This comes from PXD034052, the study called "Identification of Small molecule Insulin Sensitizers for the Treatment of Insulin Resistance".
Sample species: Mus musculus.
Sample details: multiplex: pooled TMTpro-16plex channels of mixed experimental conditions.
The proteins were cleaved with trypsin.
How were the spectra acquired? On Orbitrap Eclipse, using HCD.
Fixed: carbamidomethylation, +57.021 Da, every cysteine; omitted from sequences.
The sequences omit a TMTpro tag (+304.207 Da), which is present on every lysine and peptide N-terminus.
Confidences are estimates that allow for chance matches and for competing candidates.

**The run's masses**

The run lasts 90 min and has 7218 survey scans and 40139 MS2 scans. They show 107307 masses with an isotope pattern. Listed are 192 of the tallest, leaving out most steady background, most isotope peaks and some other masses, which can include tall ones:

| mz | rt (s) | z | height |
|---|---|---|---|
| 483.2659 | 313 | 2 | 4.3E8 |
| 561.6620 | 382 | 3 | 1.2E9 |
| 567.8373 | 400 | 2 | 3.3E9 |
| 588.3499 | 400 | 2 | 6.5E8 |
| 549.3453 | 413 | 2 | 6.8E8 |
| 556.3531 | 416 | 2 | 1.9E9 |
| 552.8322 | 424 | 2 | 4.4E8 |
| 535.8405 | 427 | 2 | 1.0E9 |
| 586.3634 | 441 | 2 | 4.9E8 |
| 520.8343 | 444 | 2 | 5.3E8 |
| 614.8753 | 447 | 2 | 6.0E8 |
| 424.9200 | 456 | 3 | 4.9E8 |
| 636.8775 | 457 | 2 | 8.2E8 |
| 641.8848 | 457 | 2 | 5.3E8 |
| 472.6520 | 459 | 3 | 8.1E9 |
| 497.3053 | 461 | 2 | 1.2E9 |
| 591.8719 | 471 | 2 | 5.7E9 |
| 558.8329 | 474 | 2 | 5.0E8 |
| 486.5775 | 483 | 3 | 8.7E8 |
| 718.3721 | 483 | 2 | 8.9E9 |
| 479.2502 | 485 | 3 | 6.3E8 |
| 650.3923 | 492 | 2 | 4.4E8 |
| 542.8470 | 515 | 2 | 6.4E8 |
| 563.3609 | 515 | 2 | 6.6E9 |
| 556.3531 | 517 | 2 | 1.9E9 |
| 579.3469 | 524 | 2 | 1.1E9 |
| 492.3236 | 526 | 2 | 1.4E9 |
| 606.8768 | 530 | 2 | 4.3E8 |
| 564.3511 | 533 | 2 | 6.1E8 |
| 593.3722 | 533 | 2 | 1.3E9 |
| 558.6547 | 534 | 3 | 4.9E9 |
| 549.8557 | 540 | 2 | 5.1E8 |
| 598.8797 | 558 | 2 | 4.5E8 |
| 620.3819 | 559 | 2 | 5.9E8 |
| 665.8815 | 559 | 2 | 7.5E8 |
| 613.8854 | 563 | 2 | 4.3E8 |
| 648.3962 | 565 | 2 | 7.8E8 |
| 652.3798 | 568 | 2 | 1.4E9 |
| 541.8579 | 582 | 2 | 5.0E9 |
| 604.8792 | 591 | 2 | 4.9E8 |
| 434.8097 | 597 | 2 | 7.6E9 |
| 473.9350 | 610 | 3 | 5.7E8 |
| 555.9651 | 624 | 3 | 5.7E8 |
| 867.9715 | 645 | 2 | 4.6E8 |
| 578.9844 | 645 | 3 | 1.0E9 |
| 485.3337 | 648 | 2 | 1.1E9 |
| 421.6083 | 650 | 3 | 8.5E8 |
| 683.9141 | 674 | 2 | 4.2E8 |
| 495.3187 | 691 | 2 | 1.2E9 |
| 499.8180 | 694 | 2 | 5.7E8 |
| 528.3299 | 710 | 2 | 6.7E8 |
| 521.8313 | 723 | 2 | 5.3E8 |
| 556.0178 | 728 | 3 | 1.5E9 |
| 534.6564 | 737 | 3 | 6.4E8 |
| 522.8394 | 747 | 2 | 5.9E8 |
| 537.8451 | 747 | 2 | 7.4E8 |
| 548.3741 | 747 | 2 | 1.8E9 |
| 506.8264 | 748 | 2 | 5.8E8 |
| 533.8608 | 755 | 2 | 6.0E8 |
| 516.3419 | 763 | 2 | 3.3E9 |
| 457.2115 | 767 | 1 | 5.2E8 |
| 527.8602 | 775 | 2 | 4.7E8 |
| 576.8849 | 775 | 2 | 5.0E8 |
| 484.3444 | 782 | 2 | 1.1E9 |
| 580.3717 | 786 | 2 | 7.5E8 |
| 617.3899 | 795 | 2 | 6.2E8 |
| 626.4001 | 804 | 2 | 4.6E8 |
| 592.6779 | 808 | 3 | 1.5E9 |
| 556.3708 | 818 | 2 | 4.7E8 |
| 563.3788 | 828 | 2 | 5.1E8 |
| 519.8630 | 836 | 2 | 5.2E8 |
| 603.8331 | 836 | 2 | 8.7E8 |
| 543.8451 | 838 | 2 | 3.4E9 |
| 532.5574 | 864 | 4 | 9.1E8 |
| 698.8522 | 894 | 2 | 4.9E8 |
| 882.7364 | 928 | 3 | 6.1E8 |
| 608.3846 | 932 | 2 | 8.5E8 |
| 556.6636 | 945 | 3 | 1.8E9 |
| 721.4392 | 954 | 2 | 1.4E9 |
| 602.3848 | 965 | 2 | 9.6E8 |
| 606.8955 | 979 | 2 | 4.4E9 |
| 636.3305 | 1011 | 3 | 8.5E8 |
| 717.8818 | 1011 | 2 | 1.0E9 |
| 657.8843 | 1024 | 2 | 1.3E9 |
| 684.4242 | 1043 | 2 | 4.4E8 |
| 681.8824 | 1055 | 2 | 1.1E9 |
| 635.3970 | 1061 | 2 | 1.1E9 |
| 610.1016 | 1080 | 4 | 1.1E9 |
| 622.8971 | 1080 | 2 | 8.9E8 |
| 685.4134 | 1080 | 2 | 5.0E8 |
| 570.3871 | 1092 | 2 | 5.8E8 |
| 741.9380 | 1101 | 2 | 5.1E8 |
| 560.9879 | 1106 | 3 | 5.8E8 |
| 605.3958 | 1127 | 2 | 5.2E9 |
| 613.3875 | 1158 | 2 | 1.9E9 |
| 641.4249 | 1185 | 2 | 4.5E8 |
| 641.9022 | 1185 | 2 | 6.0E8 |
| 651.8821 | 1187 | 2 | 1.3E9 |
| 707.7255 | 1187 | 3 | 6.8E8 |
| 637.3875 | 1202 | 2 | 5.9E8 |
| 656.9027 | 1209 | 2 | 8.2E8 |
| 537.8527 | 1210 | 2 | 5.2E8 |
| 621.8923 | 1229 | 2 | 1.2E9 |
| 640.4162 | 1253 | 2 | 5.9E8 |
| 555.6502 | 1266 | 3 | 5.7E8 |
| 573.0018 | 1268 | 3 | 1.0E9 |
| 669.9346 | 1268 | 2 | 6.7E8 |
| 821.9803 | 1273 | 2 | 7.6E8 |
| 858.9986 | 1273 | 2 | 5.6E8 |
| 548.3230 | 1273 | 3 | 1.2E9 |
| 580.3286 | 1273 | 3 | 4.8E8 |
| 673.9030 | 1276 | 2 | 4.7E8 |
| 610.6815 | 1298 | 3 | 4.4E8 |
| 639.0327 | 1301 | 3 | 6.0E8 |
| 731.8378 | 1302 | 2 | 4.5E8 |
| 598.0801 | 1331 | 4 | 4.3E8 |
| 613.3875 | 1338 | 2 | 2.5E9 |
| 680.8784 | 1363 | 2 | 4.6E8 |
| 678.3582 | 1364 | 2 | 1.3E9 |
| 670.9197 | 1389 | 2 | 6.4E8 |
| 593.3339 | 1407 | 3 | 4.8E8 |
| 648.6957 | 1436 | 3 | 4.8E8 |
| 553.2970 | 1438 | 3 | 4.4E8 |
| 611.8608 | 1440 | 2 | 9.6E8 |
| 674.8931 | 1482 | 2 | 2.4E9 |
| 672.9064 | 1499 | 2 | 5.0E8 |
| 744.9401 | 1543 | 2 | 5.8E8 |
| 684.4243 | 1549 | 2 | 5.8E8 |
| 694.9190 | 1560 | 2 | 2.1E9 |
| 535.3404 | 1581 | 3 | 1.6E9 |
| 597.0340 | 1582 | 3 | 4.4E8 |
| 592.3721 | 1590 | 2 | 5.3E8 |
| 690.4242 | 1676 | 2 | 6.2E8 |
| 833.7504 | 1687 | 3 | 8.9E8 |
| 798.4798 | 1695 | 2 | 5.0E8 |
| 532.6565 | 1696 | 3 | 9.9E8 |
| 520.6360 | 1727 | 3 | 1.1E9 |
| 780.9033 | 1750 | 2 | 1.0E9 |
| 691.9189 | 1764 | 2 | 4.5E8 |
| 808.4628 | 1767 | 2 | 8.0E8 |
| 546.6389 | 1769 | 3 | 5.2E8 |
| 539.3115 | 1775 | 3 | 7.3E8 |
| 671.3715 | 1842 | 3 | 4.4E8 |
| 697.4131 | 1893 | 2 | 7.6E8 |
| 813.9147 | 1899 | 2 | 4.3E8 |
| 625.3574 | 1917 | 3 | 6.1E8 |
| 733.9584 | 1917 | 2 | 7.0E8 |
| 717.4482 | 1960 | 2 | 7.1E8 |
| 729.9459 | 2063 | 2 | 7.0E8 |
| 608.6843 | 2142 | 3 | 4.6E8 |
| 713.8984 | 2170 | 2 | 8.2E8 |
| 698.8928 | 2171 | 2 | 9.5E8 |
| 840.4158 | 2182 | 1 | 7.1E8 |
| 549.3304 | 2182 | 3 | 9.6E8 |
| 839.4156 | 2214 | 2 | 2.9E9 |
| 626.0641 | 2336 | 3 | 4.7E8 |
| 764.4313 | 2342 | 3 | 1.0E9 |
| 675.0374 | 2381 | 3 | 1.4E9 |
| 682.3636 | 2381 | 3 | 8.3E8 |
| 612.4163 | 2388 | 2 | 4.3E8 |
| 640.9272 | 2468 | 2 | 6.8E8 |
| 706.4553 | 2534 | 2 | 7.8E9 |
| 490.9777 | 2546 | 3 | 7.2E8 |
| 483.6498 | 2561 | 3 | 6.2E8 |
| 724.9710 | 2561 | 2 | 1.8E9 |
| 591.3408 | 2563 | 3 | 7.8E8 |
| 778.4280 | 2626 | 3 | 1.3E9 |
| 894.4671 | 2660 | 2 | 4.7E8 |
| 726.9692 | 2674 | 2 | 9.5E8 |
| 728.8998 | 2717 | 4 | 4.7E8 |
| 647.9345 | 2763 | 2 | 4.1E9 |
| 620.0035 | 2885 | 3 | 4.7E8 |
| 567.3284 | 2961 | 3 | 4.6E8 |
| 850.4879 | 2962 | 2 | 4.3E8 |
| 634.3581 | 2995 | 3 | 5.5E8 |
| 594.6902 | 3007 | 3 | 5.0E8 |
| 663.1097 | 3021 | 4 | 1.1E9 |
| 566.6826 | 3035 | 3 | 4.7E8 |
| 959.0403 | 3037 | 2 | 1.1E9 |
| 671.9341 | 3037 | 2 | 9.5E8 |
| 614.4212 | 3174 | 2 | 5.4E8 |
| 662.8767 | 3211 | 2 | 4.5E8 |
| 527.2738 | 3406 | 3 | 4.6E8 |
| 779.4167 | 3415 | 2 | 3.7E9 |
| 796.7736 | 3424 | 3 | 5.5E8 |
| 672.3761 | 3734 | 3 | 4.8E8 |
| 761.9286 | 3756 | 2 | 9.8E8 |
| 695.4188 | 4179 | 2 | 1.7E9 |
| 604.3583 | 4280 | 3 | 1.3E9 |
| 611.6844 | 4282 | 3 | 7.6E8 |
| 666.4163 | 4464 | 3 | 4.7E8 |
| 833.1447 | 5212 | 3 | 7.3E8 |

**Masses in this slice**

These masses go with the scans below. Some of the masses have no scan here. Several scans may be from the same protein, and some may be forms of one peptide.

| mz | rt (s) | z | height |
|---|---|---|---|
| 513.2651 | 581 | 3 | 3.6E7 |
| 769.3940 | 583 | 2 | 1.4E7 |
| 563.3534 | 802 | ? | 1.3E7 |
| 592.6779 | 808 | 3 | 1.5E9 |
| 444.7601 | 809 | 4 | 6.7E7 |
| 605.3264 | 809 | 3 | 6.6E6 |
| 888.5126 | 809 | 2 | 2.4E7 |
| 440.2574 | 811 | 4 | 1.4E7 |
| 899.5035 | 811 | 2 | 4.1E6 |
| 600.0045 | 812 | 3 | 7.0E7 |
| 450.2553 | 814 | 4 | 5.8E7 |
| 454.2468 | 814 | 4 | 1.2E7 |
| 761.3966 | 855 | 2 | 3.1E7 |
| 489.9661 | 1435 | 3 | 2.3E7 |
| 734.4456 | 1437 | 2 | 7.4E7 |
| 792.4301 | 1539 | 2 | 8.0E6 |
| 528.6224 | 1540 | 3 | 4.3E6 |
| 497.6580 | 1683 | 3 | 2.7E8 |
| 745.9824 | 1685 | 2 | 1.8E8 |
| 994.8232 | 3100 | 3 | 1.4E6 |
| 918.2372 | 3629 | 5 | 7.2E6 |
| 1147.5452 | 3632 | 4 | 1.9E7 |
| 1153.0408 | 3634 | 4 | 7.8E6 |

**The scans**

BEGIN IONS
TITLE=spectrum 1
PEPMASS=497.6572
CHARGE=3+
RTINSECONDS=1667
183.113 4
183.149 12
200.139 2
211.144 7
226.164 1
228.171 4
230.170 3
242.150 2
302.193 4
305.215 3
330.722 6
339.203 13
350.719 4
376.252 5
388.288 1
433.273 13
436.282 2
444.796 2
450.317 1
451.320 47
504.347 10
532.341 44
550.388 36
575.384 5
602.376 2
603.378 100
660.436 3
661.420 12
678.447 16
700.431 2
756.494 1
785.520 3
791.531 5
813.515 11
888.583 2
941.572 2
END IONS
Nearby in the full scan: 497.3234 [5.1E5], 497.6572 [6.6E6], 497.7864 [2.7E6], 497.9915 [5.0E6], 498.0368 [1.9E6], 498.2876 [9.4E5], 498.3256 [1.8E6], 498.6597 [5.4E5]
Peak annotations: 451.32 = y1 +K, 226.16 = y1++, 550.39 = y2 +V, 678.45 = y3 +Q, 791.53 = y4 +L, 888.58 = y5 +P, 444.80 = y5++, 376.25 = b1 +A, 433.27 = b2 +G, 532.34 = b3 +V, 603.38 = b4 +A, 700.43 = b5 +P, 813.52 = b6 +L, 941.57 = b7 +Q, 660.44 = y3-H2O, 661.42 = y3-NH3, 436.28 = y5-NH3++, 504.35 = a3, 575.38 = a4, 785.52 = a6, 183.15 = PL-CO internal, 211.14 = PL internal, 242.15 = LQ internal, 339.20 = PLQ internal, 305.22 = tag ion
Plausible peptides:
1. AGVAPLQVK: 0.99

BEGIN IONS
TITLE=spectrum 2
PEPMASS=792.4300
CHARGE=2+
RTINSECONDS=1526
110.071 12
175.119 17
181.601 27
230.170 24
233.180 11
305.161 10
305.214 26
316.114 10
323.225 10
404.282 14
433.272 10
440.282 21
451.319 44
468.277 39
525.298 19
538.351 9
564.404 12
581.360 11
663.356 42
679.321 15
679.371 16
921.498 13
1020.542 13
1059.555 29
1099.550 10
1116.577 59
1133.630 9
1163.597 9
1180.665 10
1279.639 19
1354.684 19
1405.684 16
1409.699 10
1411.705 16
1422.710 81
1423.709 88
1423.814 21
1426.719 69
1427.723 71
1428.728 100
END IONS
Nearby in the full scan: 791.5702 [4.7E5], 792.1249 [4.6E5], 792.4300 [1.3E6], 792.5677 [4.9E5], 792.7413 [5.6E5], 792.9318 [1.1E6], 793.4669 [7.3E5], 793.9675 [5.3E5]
Peak annotations: 175.12 = y1 +R, 663.36 = y6, 1059.56 = y10, 1116.58 = y11 +G, 468.28 = b1 +Y, 525.30 = b2 +G, 679.37 = b4 +PG, 921.50 = b6 +IE, 1163.60 = b9 +GQG, 305.16 = y2-NH3, 1099.55 = y11-NH3, 440.28 = a1, 305.21 = tag ion
Plausible peptides:
1. YGPGIEGQGVFR: 0.99

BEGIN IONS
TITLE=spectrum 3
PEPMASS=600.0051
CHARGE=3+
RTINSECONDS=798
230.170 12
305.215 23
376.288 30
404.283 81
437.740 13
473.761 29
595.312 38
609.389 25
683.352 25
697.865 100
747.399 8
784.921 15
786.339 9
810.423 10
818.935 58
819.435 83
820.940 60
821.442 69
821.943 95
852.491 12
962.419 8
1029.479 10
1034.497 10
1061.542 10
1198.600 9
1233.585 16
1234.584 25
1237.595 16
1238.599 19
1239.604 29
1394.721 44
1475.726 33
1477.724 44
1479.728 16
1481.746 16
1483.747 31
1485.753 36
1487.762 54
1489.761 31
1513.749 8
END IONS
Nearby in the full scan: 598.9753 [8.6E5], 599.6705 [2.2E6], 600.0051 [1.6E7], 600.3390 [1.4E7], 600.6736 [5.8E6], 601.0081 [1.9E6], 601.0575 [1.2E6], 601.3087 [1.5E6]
Peak annotations: 609.39 = y3 +ASK, 473.76 = y6++ +VTD(na), 1061.54 = y7 +D, 1198.60 = y8 +H, 1394.72 = y10 +PV, 697.87 = y10++, 404.28 = b1 +V, 852.49 = b5, 595.31 = b8++ +VTD(na), 376.29 = a1, 305.22 = tag ion
Plausible peptides:
1. VPVHDVTDASK and a sodium ion in place of a proton (+21.982 Da), position not fixed by the fragments: 0.90

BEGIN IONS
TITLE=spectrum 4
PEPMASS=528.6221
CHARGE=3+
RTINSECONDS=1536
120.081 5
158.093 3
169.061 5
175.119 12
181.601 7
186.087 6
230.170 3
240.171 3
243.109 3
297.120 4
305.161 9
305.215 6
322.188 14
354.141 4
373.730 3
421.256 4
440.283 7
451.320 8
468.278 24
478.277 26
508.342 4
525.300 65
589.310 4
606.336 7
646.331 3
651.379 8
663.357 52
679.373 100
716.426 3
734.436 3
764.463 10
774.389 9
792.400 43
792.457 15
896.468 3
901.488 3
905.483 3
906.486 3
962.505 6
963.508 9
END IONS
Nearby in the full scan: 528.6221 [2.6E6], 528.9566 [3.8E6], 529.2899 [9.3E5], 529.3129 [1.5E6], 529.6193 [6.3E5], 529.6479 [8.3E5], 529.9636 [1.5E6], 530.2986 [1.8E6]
The same neutral mass as scan 2, in a different charge state and at about the same time. Shared peaks include scan 2's b1, b2, b4, y1 and y6.
Peak annotations: 175.12 = y1 +R, 322.19 = y2 +F, 421.26 = y3 +V, 478.28 = y4 +G, 606.34 = y5 +Q, 663.36 = y6 +G, 792.40 = y7 +E, 905.48 = y8 +I, 962.51 = y9 +G, 468.28 = b1 +Y, 525.30 = b2 +G, 679.37 = b4 +PG, 792.46 = b5 +I, 158.09 = y1-NH3, 305.16 = y2-NH3, 589.31 = y5-NH3, 646.33 = y6-NH3, 774.39 = y7-H2O, 440.28 = a1, 651.38 = a4, 764.46 = a5, 186.09 = GQ internal, 243.11 = GQG internal, 120.08 = Imm-F, 305.22 = tag ion
Plausible peptides:
1. YGPGIEGQGVFR: 0.99

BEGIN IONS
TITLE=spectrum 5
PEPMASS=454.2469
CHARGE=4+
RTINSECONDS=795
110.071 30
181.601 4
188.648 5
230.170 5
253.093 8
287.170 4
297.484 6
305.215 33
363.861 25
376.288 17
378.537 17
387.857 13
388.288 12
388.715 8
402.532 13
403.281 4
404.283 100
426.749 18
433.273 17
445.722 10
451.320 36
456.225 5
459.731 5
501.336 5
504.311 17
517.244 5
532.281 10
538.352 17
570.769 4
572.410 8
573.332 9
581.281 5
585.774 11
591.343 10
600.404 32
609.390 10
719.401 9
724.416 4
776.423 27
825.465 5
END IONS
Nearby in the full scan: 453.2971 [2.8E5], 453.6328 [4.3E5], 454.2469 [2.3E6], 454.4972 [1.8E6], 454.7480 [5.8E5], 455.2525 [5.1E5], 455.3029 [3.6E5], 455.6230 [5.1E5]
Peak annotations: 451.32 = y1 +K, 538.35 = y2 +S, 609.39 = y3 +A, 724.42 = y4 +D, 825.47 = y5 +T, 404.28 = b1 +V, 501.34 = b2 +P, 600.40 = b3 +V, 445.72 = b5++ +HD(ca), 376.29 = a1, 572.41 = a3, 110.07 = Imm-H, 305.22 = tag ion
Plausible peptides:
1. VPVHDVTDASK + a calcium ion in place of two protons (+37.947 Da) (site open): 0.90

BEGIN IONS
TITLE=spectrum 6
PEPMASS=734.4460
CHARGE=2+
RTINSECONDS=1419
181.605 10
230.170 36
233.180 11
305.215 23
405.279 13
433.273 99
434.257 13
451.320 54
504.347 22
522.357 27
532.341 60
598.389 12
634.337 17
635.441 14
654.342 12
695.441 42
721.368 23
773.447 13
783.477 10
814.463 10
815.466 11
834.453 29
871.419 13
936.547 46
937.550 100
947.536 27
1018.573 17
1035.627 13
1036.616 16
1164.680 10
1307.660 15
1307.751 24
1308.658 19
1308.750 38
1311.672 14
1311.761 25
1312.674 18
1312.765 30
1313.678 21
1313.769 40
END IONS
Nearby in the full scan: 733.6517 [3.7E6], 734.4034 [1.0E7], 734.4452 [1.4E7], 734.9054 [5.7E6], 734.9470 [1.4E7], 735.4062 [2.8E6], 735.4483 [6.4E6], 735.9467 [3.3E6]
Peak annotations: 451.32 = y1 +K, 598.39 = y2 +F, 695.44 = y3 +P, 936.55 = y6 +PGS, 433.27 = b1 +Q, 532.34 = b2 +V, 773.45 = b5 +PGS, 405.28 = a1, 504.35 = a2, 305.22 = tag ion
Plausible peptides:
1. QVPGSPFK: 0.99

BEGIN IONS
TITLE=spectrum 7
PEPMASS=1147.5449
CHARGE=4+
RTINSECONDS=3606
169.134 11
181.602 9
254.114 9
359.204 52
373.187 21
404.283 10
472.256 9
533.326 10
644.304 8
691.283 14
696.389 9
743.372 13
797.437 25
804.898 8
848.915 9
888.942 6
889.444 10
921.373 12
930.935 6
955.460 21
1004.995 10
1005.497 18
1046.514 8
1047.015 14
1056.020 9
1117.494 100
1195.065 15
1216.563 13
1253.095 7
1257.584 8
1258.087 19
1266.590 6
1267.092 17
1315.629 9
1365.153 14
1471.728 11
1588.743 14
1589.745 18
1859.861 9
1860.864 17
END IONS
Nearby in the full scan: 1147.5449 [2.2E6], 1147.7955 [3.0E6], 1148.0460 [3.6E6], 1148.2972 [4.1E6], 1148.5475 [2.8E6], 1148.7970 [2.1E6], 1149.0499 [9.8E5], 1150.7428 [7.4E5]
Peak annotations: 359.20 = y3 +PSR, 691.28 = y6 +GCD, 921.37 = y8 +TE, 1117.49 = y10 +PV, 1216.56 = y11 +V, 1588.74 = y14 +PFQ, 1859.86 = y17 +PSS, 404.28 = b1 +V, 533.33 = b2 +E, 696.39 = b3 +Y, 797.44 = b4 +T, 1315.63 = b8, 1471.73 = b10 +GV, 804.90 = b11++ +H, 955.46 = b14++ +SVD, 1005.00 = b15++ +V, 1266.59 = b20++, 888.94 = b13-H2O++, 1046.51 = b16-H2O++, 1257.58 = b20-H2O++, 373.19 = PFQ internal, 472.26 = PFQV internal, 644.30 = PSSPFQ internal, 889.44 = b13-H2O++ isotope, 1005.50 = b15++ isotope, 1047.02 = b16-H2O++ isotope, 1258.09 = b20-H2O++ isotope, 1267.09 = b20++ isotope, 1589.75 = y14 isotope, 1860.86 = y17 isotope
Plausible peptides:
1. VEYTPYEEGVHSVDVTYDGSPVPSSPFQVPVTEGCDPSR: 0.90

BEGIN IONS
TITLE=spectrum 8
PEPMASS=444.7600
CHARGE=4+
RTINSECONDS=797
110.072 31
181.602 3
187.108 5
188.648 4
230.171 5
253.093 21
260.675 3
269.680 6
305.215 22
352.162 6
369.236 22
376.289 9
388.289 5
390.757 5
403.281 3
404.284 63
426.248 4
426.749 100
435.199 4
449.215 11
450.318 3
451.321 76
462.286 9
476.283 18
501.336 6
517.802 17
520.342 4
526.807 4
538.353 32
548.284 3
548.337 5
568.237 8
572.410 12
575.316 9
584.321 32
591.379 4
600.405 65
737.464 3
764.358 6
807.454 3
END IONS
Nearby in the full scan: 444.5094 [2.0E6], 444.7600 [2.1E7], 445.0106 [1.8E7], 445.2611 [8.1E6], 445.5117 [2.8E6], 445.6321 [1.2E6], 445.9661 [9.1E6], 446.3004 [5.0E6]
Against scan 5, this peptide measures about 37.95 Da lighter. The peaks in common include scan 5's b1, b2, b3, y1 and y2. Shifted by that mass, divided by the ion's charge: that scan's b5++ to 426.75.
Peak annotations: 451.32 = y1 +K, 538.35 = y2 +S, 269.68 = y2++, 404.28 = b1 +V, 501.34 = b2 +P, 600.41 = b3 +V, 737.46 = b4 +H, 369.24 = b4++, 426.75 = b5++ +D, 476.28 = b6++ +V, 526.81 = b7++ +T, 584.32 = b8++ +D, 520.34 = y2-H2O, 260.68 = y2-H2O++, 591.38 = y3-H2O, 807.45 = y5-H2O, 517.80 = b7-H2O++, 575.32 = b8-H2O++, 376.29 = a1, 572.41 = a3, 253.09 = HD internal, 352.16 = VHD internal, 449.22 = PVHD internal, 548.28 = PVHDV internal, 110.07 = Imm-H, 305.22 = tag ion
Plausible peptides:
1. VPVHDVTDASK: 0.99

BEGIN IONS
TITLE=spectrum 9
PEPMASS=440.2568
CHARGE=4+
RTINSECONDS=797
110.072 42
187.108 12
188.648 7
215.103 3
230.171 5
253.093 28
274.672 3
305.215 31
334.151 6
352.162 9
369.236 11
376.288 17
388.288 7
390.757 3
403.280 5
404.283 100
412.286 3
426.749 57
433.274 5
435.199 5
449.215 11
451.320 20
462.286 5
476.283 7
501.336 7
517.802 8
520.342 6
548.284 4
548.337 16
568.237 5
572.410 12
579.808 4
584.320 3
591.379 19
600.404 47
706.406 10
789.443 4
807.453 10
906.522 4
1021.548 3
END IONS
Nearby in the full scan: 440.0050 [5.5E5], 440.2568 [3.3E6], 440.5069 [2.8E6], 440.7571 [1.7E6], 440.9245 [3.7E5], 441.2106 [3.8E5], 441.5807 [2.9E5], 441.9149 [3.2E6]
Against scan 8, the neutral mass is about 18.01 Da lighter. The peaks in common include scan 8's b1, b2, b3, b4++, b5++, b6++, b8++ and y1. Shifted by that mass: that scan's y2 to 520.34.
Peak annotations: 451.32 = y1 +K, 520.34 = y2 +S(-h2o), 591.38 = y3 +A, 706.41 = y4 +D, 807.45 = y5 +T, 906.52 = y6 +V, 1021.55 = y7 +D, 579.81 = y8++ +H, 404.28 = b1 +V, 501.34 = b2 +P, 600.40 = b3 +V, 369.24 = b4++ +H, 426.75 = b5++ +D, 476.28 = b6++ +V, 584.32 = b8++ +TD, 789.44 = y5-H2O, 517.80 = b7-H2O++, 376.29 = a1, 572.41 = a3, 187.11 = DV-CO internal, 215.10 = DV internal, 253.09 = HD internal, 352.16 = VHD internal, 449.22 = PVHD internal, 548.28 = PVHDV internal, 110.07 = Imm-H, 305.22 = tag ion
Plausible peptides:
1. VPVHDVTDAS(-h2o)K: 0.90

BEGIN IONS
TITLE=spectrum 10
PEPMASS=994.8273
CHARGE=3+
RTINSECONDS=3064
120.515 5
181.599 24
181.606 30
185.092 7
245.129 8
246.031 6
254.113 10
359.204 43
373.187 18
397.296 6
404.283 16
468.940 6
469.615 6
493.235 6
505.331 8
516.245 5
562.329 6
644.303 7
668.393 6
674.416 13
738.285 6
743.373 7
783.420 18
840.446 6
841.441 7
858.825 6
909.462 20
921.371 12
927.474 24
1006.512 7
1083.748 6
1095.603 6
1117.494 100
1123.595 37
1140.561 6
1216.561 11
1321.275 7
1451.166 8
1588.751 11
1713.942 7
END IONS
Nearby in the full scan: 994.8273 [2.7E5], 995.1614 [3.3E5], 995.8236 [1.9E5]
Compared with scan 7, the neutral mass is about 1604.69 Da lighter. The peaks in common include that scan's b1, y3, y8, y10, y11 and y14.
Peak annotations: 359.20 = y3 +PSR, 921.37 = y8, 1117.49 = y10 +PV, 1216.56 = y11 +V, 1588.75 = y14 +PFQ, 404.28 = b1 +V, 505.33 = b2 +T, 668.39 = b3 +Y, 783.42 = b4 +D, 840.45 = b5 +G, 927.47 = b6 +S, 1123.60 = b8 +PV, 909.46 = b6-H2O, 1006.51 = b7-H2O, 1095.60 = a8, 185.09 = SP internal, 245.13 = PF internal, 373.19 = PFQ internal, 516.25 = PSSPF internal, 644.30 = PSSPFQ internal
Plausible peptides:
1. VTYDGSPVPSSPFQVPVTEGCDPSR: 0.90

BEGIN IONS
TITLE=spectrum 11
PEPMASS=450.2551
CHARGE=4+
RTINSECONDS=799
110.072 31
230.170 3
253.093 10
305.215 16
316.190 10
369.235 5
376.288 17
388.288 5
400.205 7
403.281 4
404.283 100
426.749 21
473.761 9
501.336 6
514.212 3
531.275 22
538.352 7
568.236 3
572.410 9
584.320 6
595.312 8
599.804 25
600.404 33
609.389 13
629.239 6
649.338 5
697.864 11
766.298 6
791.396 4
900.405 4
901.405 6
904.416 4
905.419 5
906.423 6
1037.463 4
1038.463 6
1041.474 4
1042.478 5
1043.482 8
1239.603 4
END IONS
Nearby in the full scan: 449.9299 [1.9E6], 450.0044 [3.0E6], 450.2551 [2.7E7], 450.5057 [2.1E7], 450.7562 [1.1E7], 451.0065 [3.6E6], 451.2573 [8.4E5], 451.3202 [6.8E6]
The same neutral mass as scan 3, at another charge and at about the same time. The peaks in common include scan 3's b1, b8++, y3, y6++ and y10++.
Peak annotations: 538.35 = y2 +SK, 609.39 = y3 +A, 473.76 = y6++ +VTD(na), 531.28 = y7++ +D, 599.80 = y8++ +H, 400.21 = y8+++, 649.34 = y9++ +V, 697.86 = y10++ +P, 404.28 = b1 +V, 501.34 = b2 +P, 600.40 = b3 +V, 369.24 = b4++ +H, 426.75 = b5++ +D, 595.31 = b8++ +VTD(na), 376.29 = a1, 572.41 = a3, 253.09 = HD internal, 110.07 = Imm-H, 305.22 = tag ion
Plausible peptides:
1. VPVHDVTDASK and a sodium ion in place of a proton (+21.982 Da), position not fixed by the fragments: 0.90

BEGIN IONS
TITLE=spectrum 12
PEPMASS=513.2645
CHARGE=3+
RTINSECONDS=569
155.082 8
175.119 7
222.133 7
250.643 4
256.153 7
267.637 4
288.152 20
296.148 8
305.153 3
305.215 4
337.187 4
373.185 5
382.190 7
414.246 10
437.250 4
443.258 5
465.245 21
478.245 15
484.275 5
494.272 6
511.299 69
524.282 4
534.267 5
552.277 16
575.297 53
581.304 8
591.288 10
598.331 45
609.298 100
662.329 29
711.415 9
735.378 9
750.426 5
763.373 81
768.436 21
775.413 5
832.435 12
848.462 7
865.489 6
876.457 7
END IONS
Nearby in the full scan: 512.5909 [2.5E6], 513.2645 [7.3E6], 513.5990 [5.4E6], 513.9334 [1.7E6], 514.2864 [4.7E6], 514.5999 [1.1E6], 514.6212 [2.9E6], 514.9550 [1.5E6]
Peak annotations: 175.12 = y1 +R, 478.25 = y4 +GM(ox)V, 575.30 = y5 +P, 288.15 = y5++, 662.33 = y6 +S, 775.41 = y7 +L, 832.44 = y8 +G, 465.25 = b1 +C, 552.28 = b2 +S, 609.30 = b3 +G, 763.37 = b5 +PG, 876.46 = b6 +L, 414.25 = y4-CH4SO, 511.30 = y5-CH4SO, 256.15 = y5-CH4SO++, 598.33 = y6-CH4SO, 711.42 = y7-CH4SO, 768.44 = y8-CH4SO, 865.49 = y9-CH4SO, 534.27 = b2-H2O, 591.29 = b3-H2O, 437.25 = a1, 524.28 = a2, 581.30 = a3, 735.38 = a5, 848.46 = a6, 155.08 = GP internal, 305.22 = tag ion
Plausible peptides:
1. CSGPGLSPGM(ox)VR: 0.99

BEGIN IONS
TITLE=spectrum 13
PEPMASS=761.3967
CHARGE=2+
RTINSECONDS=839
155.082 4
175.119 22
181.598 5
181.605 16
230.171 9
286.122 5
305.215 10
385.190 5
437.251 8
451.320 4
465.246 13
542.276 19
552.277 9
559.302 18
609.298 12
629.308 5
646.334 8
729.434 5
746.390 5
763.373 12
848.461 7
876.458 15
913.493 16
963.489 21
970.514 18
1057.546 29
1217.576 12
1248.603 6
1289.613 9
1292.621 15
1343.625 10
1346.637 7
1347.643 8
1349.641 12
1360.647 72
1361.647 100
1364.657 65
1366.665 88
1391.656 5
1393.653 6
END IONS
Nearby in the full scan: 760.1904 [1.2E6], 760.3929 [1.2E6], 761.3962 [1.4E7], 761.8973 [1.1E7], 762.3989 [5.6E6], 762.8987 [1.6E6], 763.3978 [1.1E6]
Compared with scan 12, this peptide measures about 15.99 Da lighter. The peaks in common include that scan's b1, b2, b3, b5, b6 and y1. Moved by the same mass: scan 12's y5 to 559.30, y6 to 646.33.
Peak annotations: 175.12 = y1 +R, 559.30 = y5, 646.33 = y6 +S, 913.49 = y9 +PGL, 970.51 = y10 +G, 1057.55 = y11 +S, 465.25 = b1 +C, 552.28 = b2 +S, 609.30 = b3 +G, 763.37 = b5 +PG, 876.46 = b6 +L, 963.49 = b7 +S, 1248.60 = b10 +PGM, 542.28 = y5-NH3, 629.31 = y6-NH3, 437.25 = a1, 848.46 = a6, 286.12 = PGM internal, 385.19 = PGMV internal, 305.22 = tag ion
Plausible peptides:
1. CSGPGLSPGMVR: 0.99

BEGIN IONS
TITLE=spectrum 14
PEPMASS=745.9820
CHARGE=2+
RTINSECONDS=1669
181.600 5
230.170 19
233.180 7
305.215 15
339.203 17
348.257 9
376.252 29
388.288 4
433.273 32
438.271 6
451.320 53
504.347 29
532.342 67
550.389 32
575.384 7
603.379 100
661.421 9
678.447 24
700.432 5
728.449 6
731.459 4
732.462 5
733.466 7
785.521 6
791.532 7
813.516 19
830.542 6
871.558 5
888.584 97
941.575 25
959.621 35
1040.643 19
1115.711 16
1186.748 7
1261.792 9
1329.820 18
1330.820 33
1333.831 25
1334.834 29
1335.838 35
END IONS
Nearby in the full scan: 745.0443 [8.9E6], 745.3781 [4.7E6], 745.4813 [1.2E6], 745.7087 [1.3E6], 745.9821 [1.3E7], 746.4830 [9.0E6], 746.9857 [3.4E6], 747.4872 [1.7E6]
Same neutral mass as scan 1, at another charge and at about the same time. Shared peaks include scan 1's b5, b6, b7, y1, y2, y3, y4 and y5.
Peak annotations: 451.32 = y1 +K, 550.39 = y2 +V, 678.45 = y3 +Q, 791.53 = y4 +L, 888.58 = y5 +P, 959.62 = y6 +A, 1115.71 = y8 +GV, 376.25 = b1 +A, 433.27 = b2 +G, 532.34 = b3 +V, 603.38 = b4 +A, 700.43 = b5 +P, 813.52 = b6 +L, 941.58 = b7 +Q, 1040.64 = b8 +V, 661.42 = y3-NH3, 871.56 = y5-NH3, 348.26 = a1, 504.35 = a3, 575.38 = a4, 785.52 = a6, 339.20 = PLQ internal, 438.27 = PLQV internal, 305.22 = tag ion
Plausible peptides:
1. AGVAPLQVK: 0.99

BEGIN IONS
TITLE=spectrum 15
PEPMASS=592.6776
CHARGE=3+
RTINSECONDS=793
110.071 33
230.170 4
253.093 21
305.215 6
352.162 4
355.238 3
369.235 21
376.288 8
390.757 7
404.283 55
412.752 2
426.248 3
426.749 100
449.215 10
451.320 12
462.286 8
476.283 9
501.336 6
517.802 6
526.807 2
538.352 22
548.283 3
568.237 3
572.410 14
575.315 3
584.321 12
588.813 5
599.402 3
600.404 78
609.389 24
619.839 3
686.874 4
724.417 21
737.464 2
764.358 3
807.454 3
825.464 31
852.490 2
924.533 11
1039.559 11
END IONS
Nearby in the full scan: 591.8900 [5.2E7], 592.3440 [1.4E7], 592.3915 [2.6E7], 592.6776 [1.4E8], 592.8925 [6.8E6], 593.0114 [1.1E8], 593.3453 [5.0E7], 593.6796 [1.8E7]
Same neutral mass as scan 8, in a different charge state and at about the same time. The peaks in common include that scan's b4, b4++, b5++, b6++, b7++, b8++, y1 and y2.
Peak annotations: 451.32 = y1 +K, 538.35 = y2 +S, 609.39 = y3 +A, 724.42 = y4 +D, 825.46 = y5 +T, 924.53 = y6 +V, 1039.56 = y7 +D, 588.81 = y8++ +H, 686.87 = y10++ +PV, 404.28 = b1 +V, 501.34 = b2 +P, 600.40 = b3 +V, 737.46 = b4 +H, 369.24 = b4++, 852.49 = b5 +D, 426.75 = b5++, 476.28 = b6++ +V, 526.81 = b7++ +T, 584.32 = b8++ +D, 619.84 = b9++ +A, 807.45 = y5-H2O, 517.80 = b7-H2O++, 575.32 = b8-H2O++, 376.29 = a1, 572.41 = a3, 253.09 = HD internal, 352.16 = VHD internal, 449.22 = PVHD internal, 548.28 = PVHDV internal, 110.07 = Imm-H, 305.22 = tag ion
Plausible peptides:
1. VPVHDVTDASK: 0.99

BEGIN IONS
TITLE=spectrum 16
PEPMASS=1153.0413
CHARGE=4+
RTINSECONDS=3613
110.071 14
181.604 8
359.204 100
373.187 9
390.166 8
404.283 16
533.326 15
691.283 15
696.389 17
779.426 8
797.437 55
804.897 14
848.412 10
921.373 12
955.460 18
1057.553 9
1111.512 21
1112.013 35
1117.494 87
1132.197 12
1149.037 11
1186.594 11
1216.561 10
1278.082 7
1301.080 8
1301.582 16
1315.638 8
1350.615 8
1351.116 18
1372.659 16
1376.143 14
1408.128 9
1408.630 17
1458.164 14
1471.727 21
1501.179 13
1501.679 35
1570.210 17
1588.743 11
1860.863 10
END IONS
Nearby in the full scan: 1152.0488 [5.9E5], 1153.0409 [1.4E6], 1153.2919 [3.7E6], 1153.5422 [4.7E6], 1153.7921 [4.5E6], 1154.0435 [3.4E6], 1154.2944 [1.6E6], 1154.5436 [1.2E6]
Relative to scan 7, the neutral mass is about 21.99 Da heavier. The peaks in common include that scan's b11++, b14++, y3, y6, y8, y10, y11 and y14.
Peak annotations: 359.20 = y3 +PSR, 691.28 = y6 +GCD, 921.37 = y8 +TE, 1117.49 = y10 +PV, 1216.56 = y11 +V, 1588.74 = y14 +PFQ, 1301.08 = y24++, 1350.62 = y25++ +V, 1408.13 = y26++ +D, 1501.18 = y28++ +SV, 404.28 = b1 +V, 533.33 = b2 +E, 696.39 = b3 +Y, 797.44 = b4 +T, 1057.55 = b6 +PY, 1186.59 = b7 +E, 1315.64 = b8 +E, 1372.66 = b9 +G, 1471.73 = b10 +V, 804.90 = b11++ +H, 848.41 = b12++ +S, 955.46 = b14++ +VD, 779.43 = b4-H2O, 373.19 = PFQ internal, 390.17 = PYE internal, 110.07 = Imm-H, 1301.58 = y24++ isotope, 1351.12 = y25++ isotope, 1408.63 = y26++ isotope, 1501.68 = y28++ isotope
Plausible peptides:
1. VEYTPYEEGVHSVDVTYDGSPVPSSPFQVPVTEGCDPSR, carrying a sodium ion in place of a proton (+21.982 Da) at an undetermined site: 0.90

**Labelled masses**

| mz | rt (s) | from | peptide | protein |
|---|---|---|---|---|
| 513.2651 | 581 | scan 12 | CSGPGLSPGM(ox)VR | Flna |
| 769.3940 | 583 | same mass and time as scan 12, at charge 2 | CSGPGLSPGM(ox)VR | Flna |
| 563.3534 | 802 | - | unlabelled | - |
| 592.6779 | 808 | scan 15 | VPVHDVTDASK | Flna |
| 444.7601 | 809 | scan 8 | VPVHDVTDASK | Flna |
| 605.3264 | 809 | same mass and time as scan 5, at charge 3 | VPVHDVTDASK plus a calcium ion in place of two protons (+37.947 Da), site not determined | Flna |
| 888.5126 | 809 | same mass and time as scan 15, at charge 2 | VPVHDVTDASK | Flna |
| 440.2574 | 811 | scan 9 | VPVHDVTDAS(-h2o)K | Flna |
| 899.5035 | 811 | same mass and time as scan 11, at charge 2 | VPVHDVTDASK and a sodium ion in place of a proton (+21.982 Da), position not fixed by the fragments | Flna |
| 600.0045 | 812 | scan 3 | VPVHDVTDASK plus a sodium ion in place of a proton (+21.982 Da), site not determined | Flna |
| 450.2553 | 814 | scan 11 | VPVHDVTDASK and a sodium ion in place of a proton (+21.982 Da), position not fixed by the fragments | Flna |
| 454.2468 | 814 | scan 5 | VPVHDVTDASK with a calcium ion in place of two protons (+37.947 Da) (unlocalised) | Flna |
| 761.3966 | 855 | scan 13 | CSGPGLSPGMVR | Flna |
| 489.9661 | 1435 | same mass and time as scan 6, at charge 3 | QVPGSPFK | Flna |
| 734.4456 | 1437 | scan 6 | QVPGSPFK | Flna |
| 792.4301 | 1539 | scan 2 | YGPGIEGQGVFR | Flna |
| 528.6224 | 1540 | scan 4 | YGPGIEGQGVFR | Flna |
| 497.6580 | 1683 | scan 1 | AGVAPLQVK | Flna |
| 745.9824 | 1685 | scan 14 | AGVAPLQVK | Flna |
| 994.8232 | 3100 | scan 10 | VTYDGSPVPSSPFQVPVTEGCDPSR | Flna |
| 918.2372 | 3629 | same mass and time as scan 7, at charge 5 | VEYTPYEEGVHSVDVTYDGSPVPSSPFQVPVTEGCDPSR | Flna |
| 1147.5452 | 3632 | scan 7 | VEYTPYEEGVHSVDVTYDGSPVPSSPFQVPVTEGCDPSR | Flna |
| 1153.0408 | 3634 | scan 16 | VEYTPYEEGVHSVDVTYDGSPVPSSPFQVPVTEGCDPSR with a sodium ion in place of a proton (+21.982 Da); the site is not settled | Flna |

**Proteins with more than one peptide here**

- Scans 1, 2, 3, 4, 5, 6, 7, 8, 9, 10, 11, 12, 13, 14, 15 and 16: 7 peptides of Filamin-A (Flna, Q8BTM8). These scans cover residues 1261-1272, 1319-1357, 1432-1450, 1453-1464 and 1478-1486 of its 2647 residues.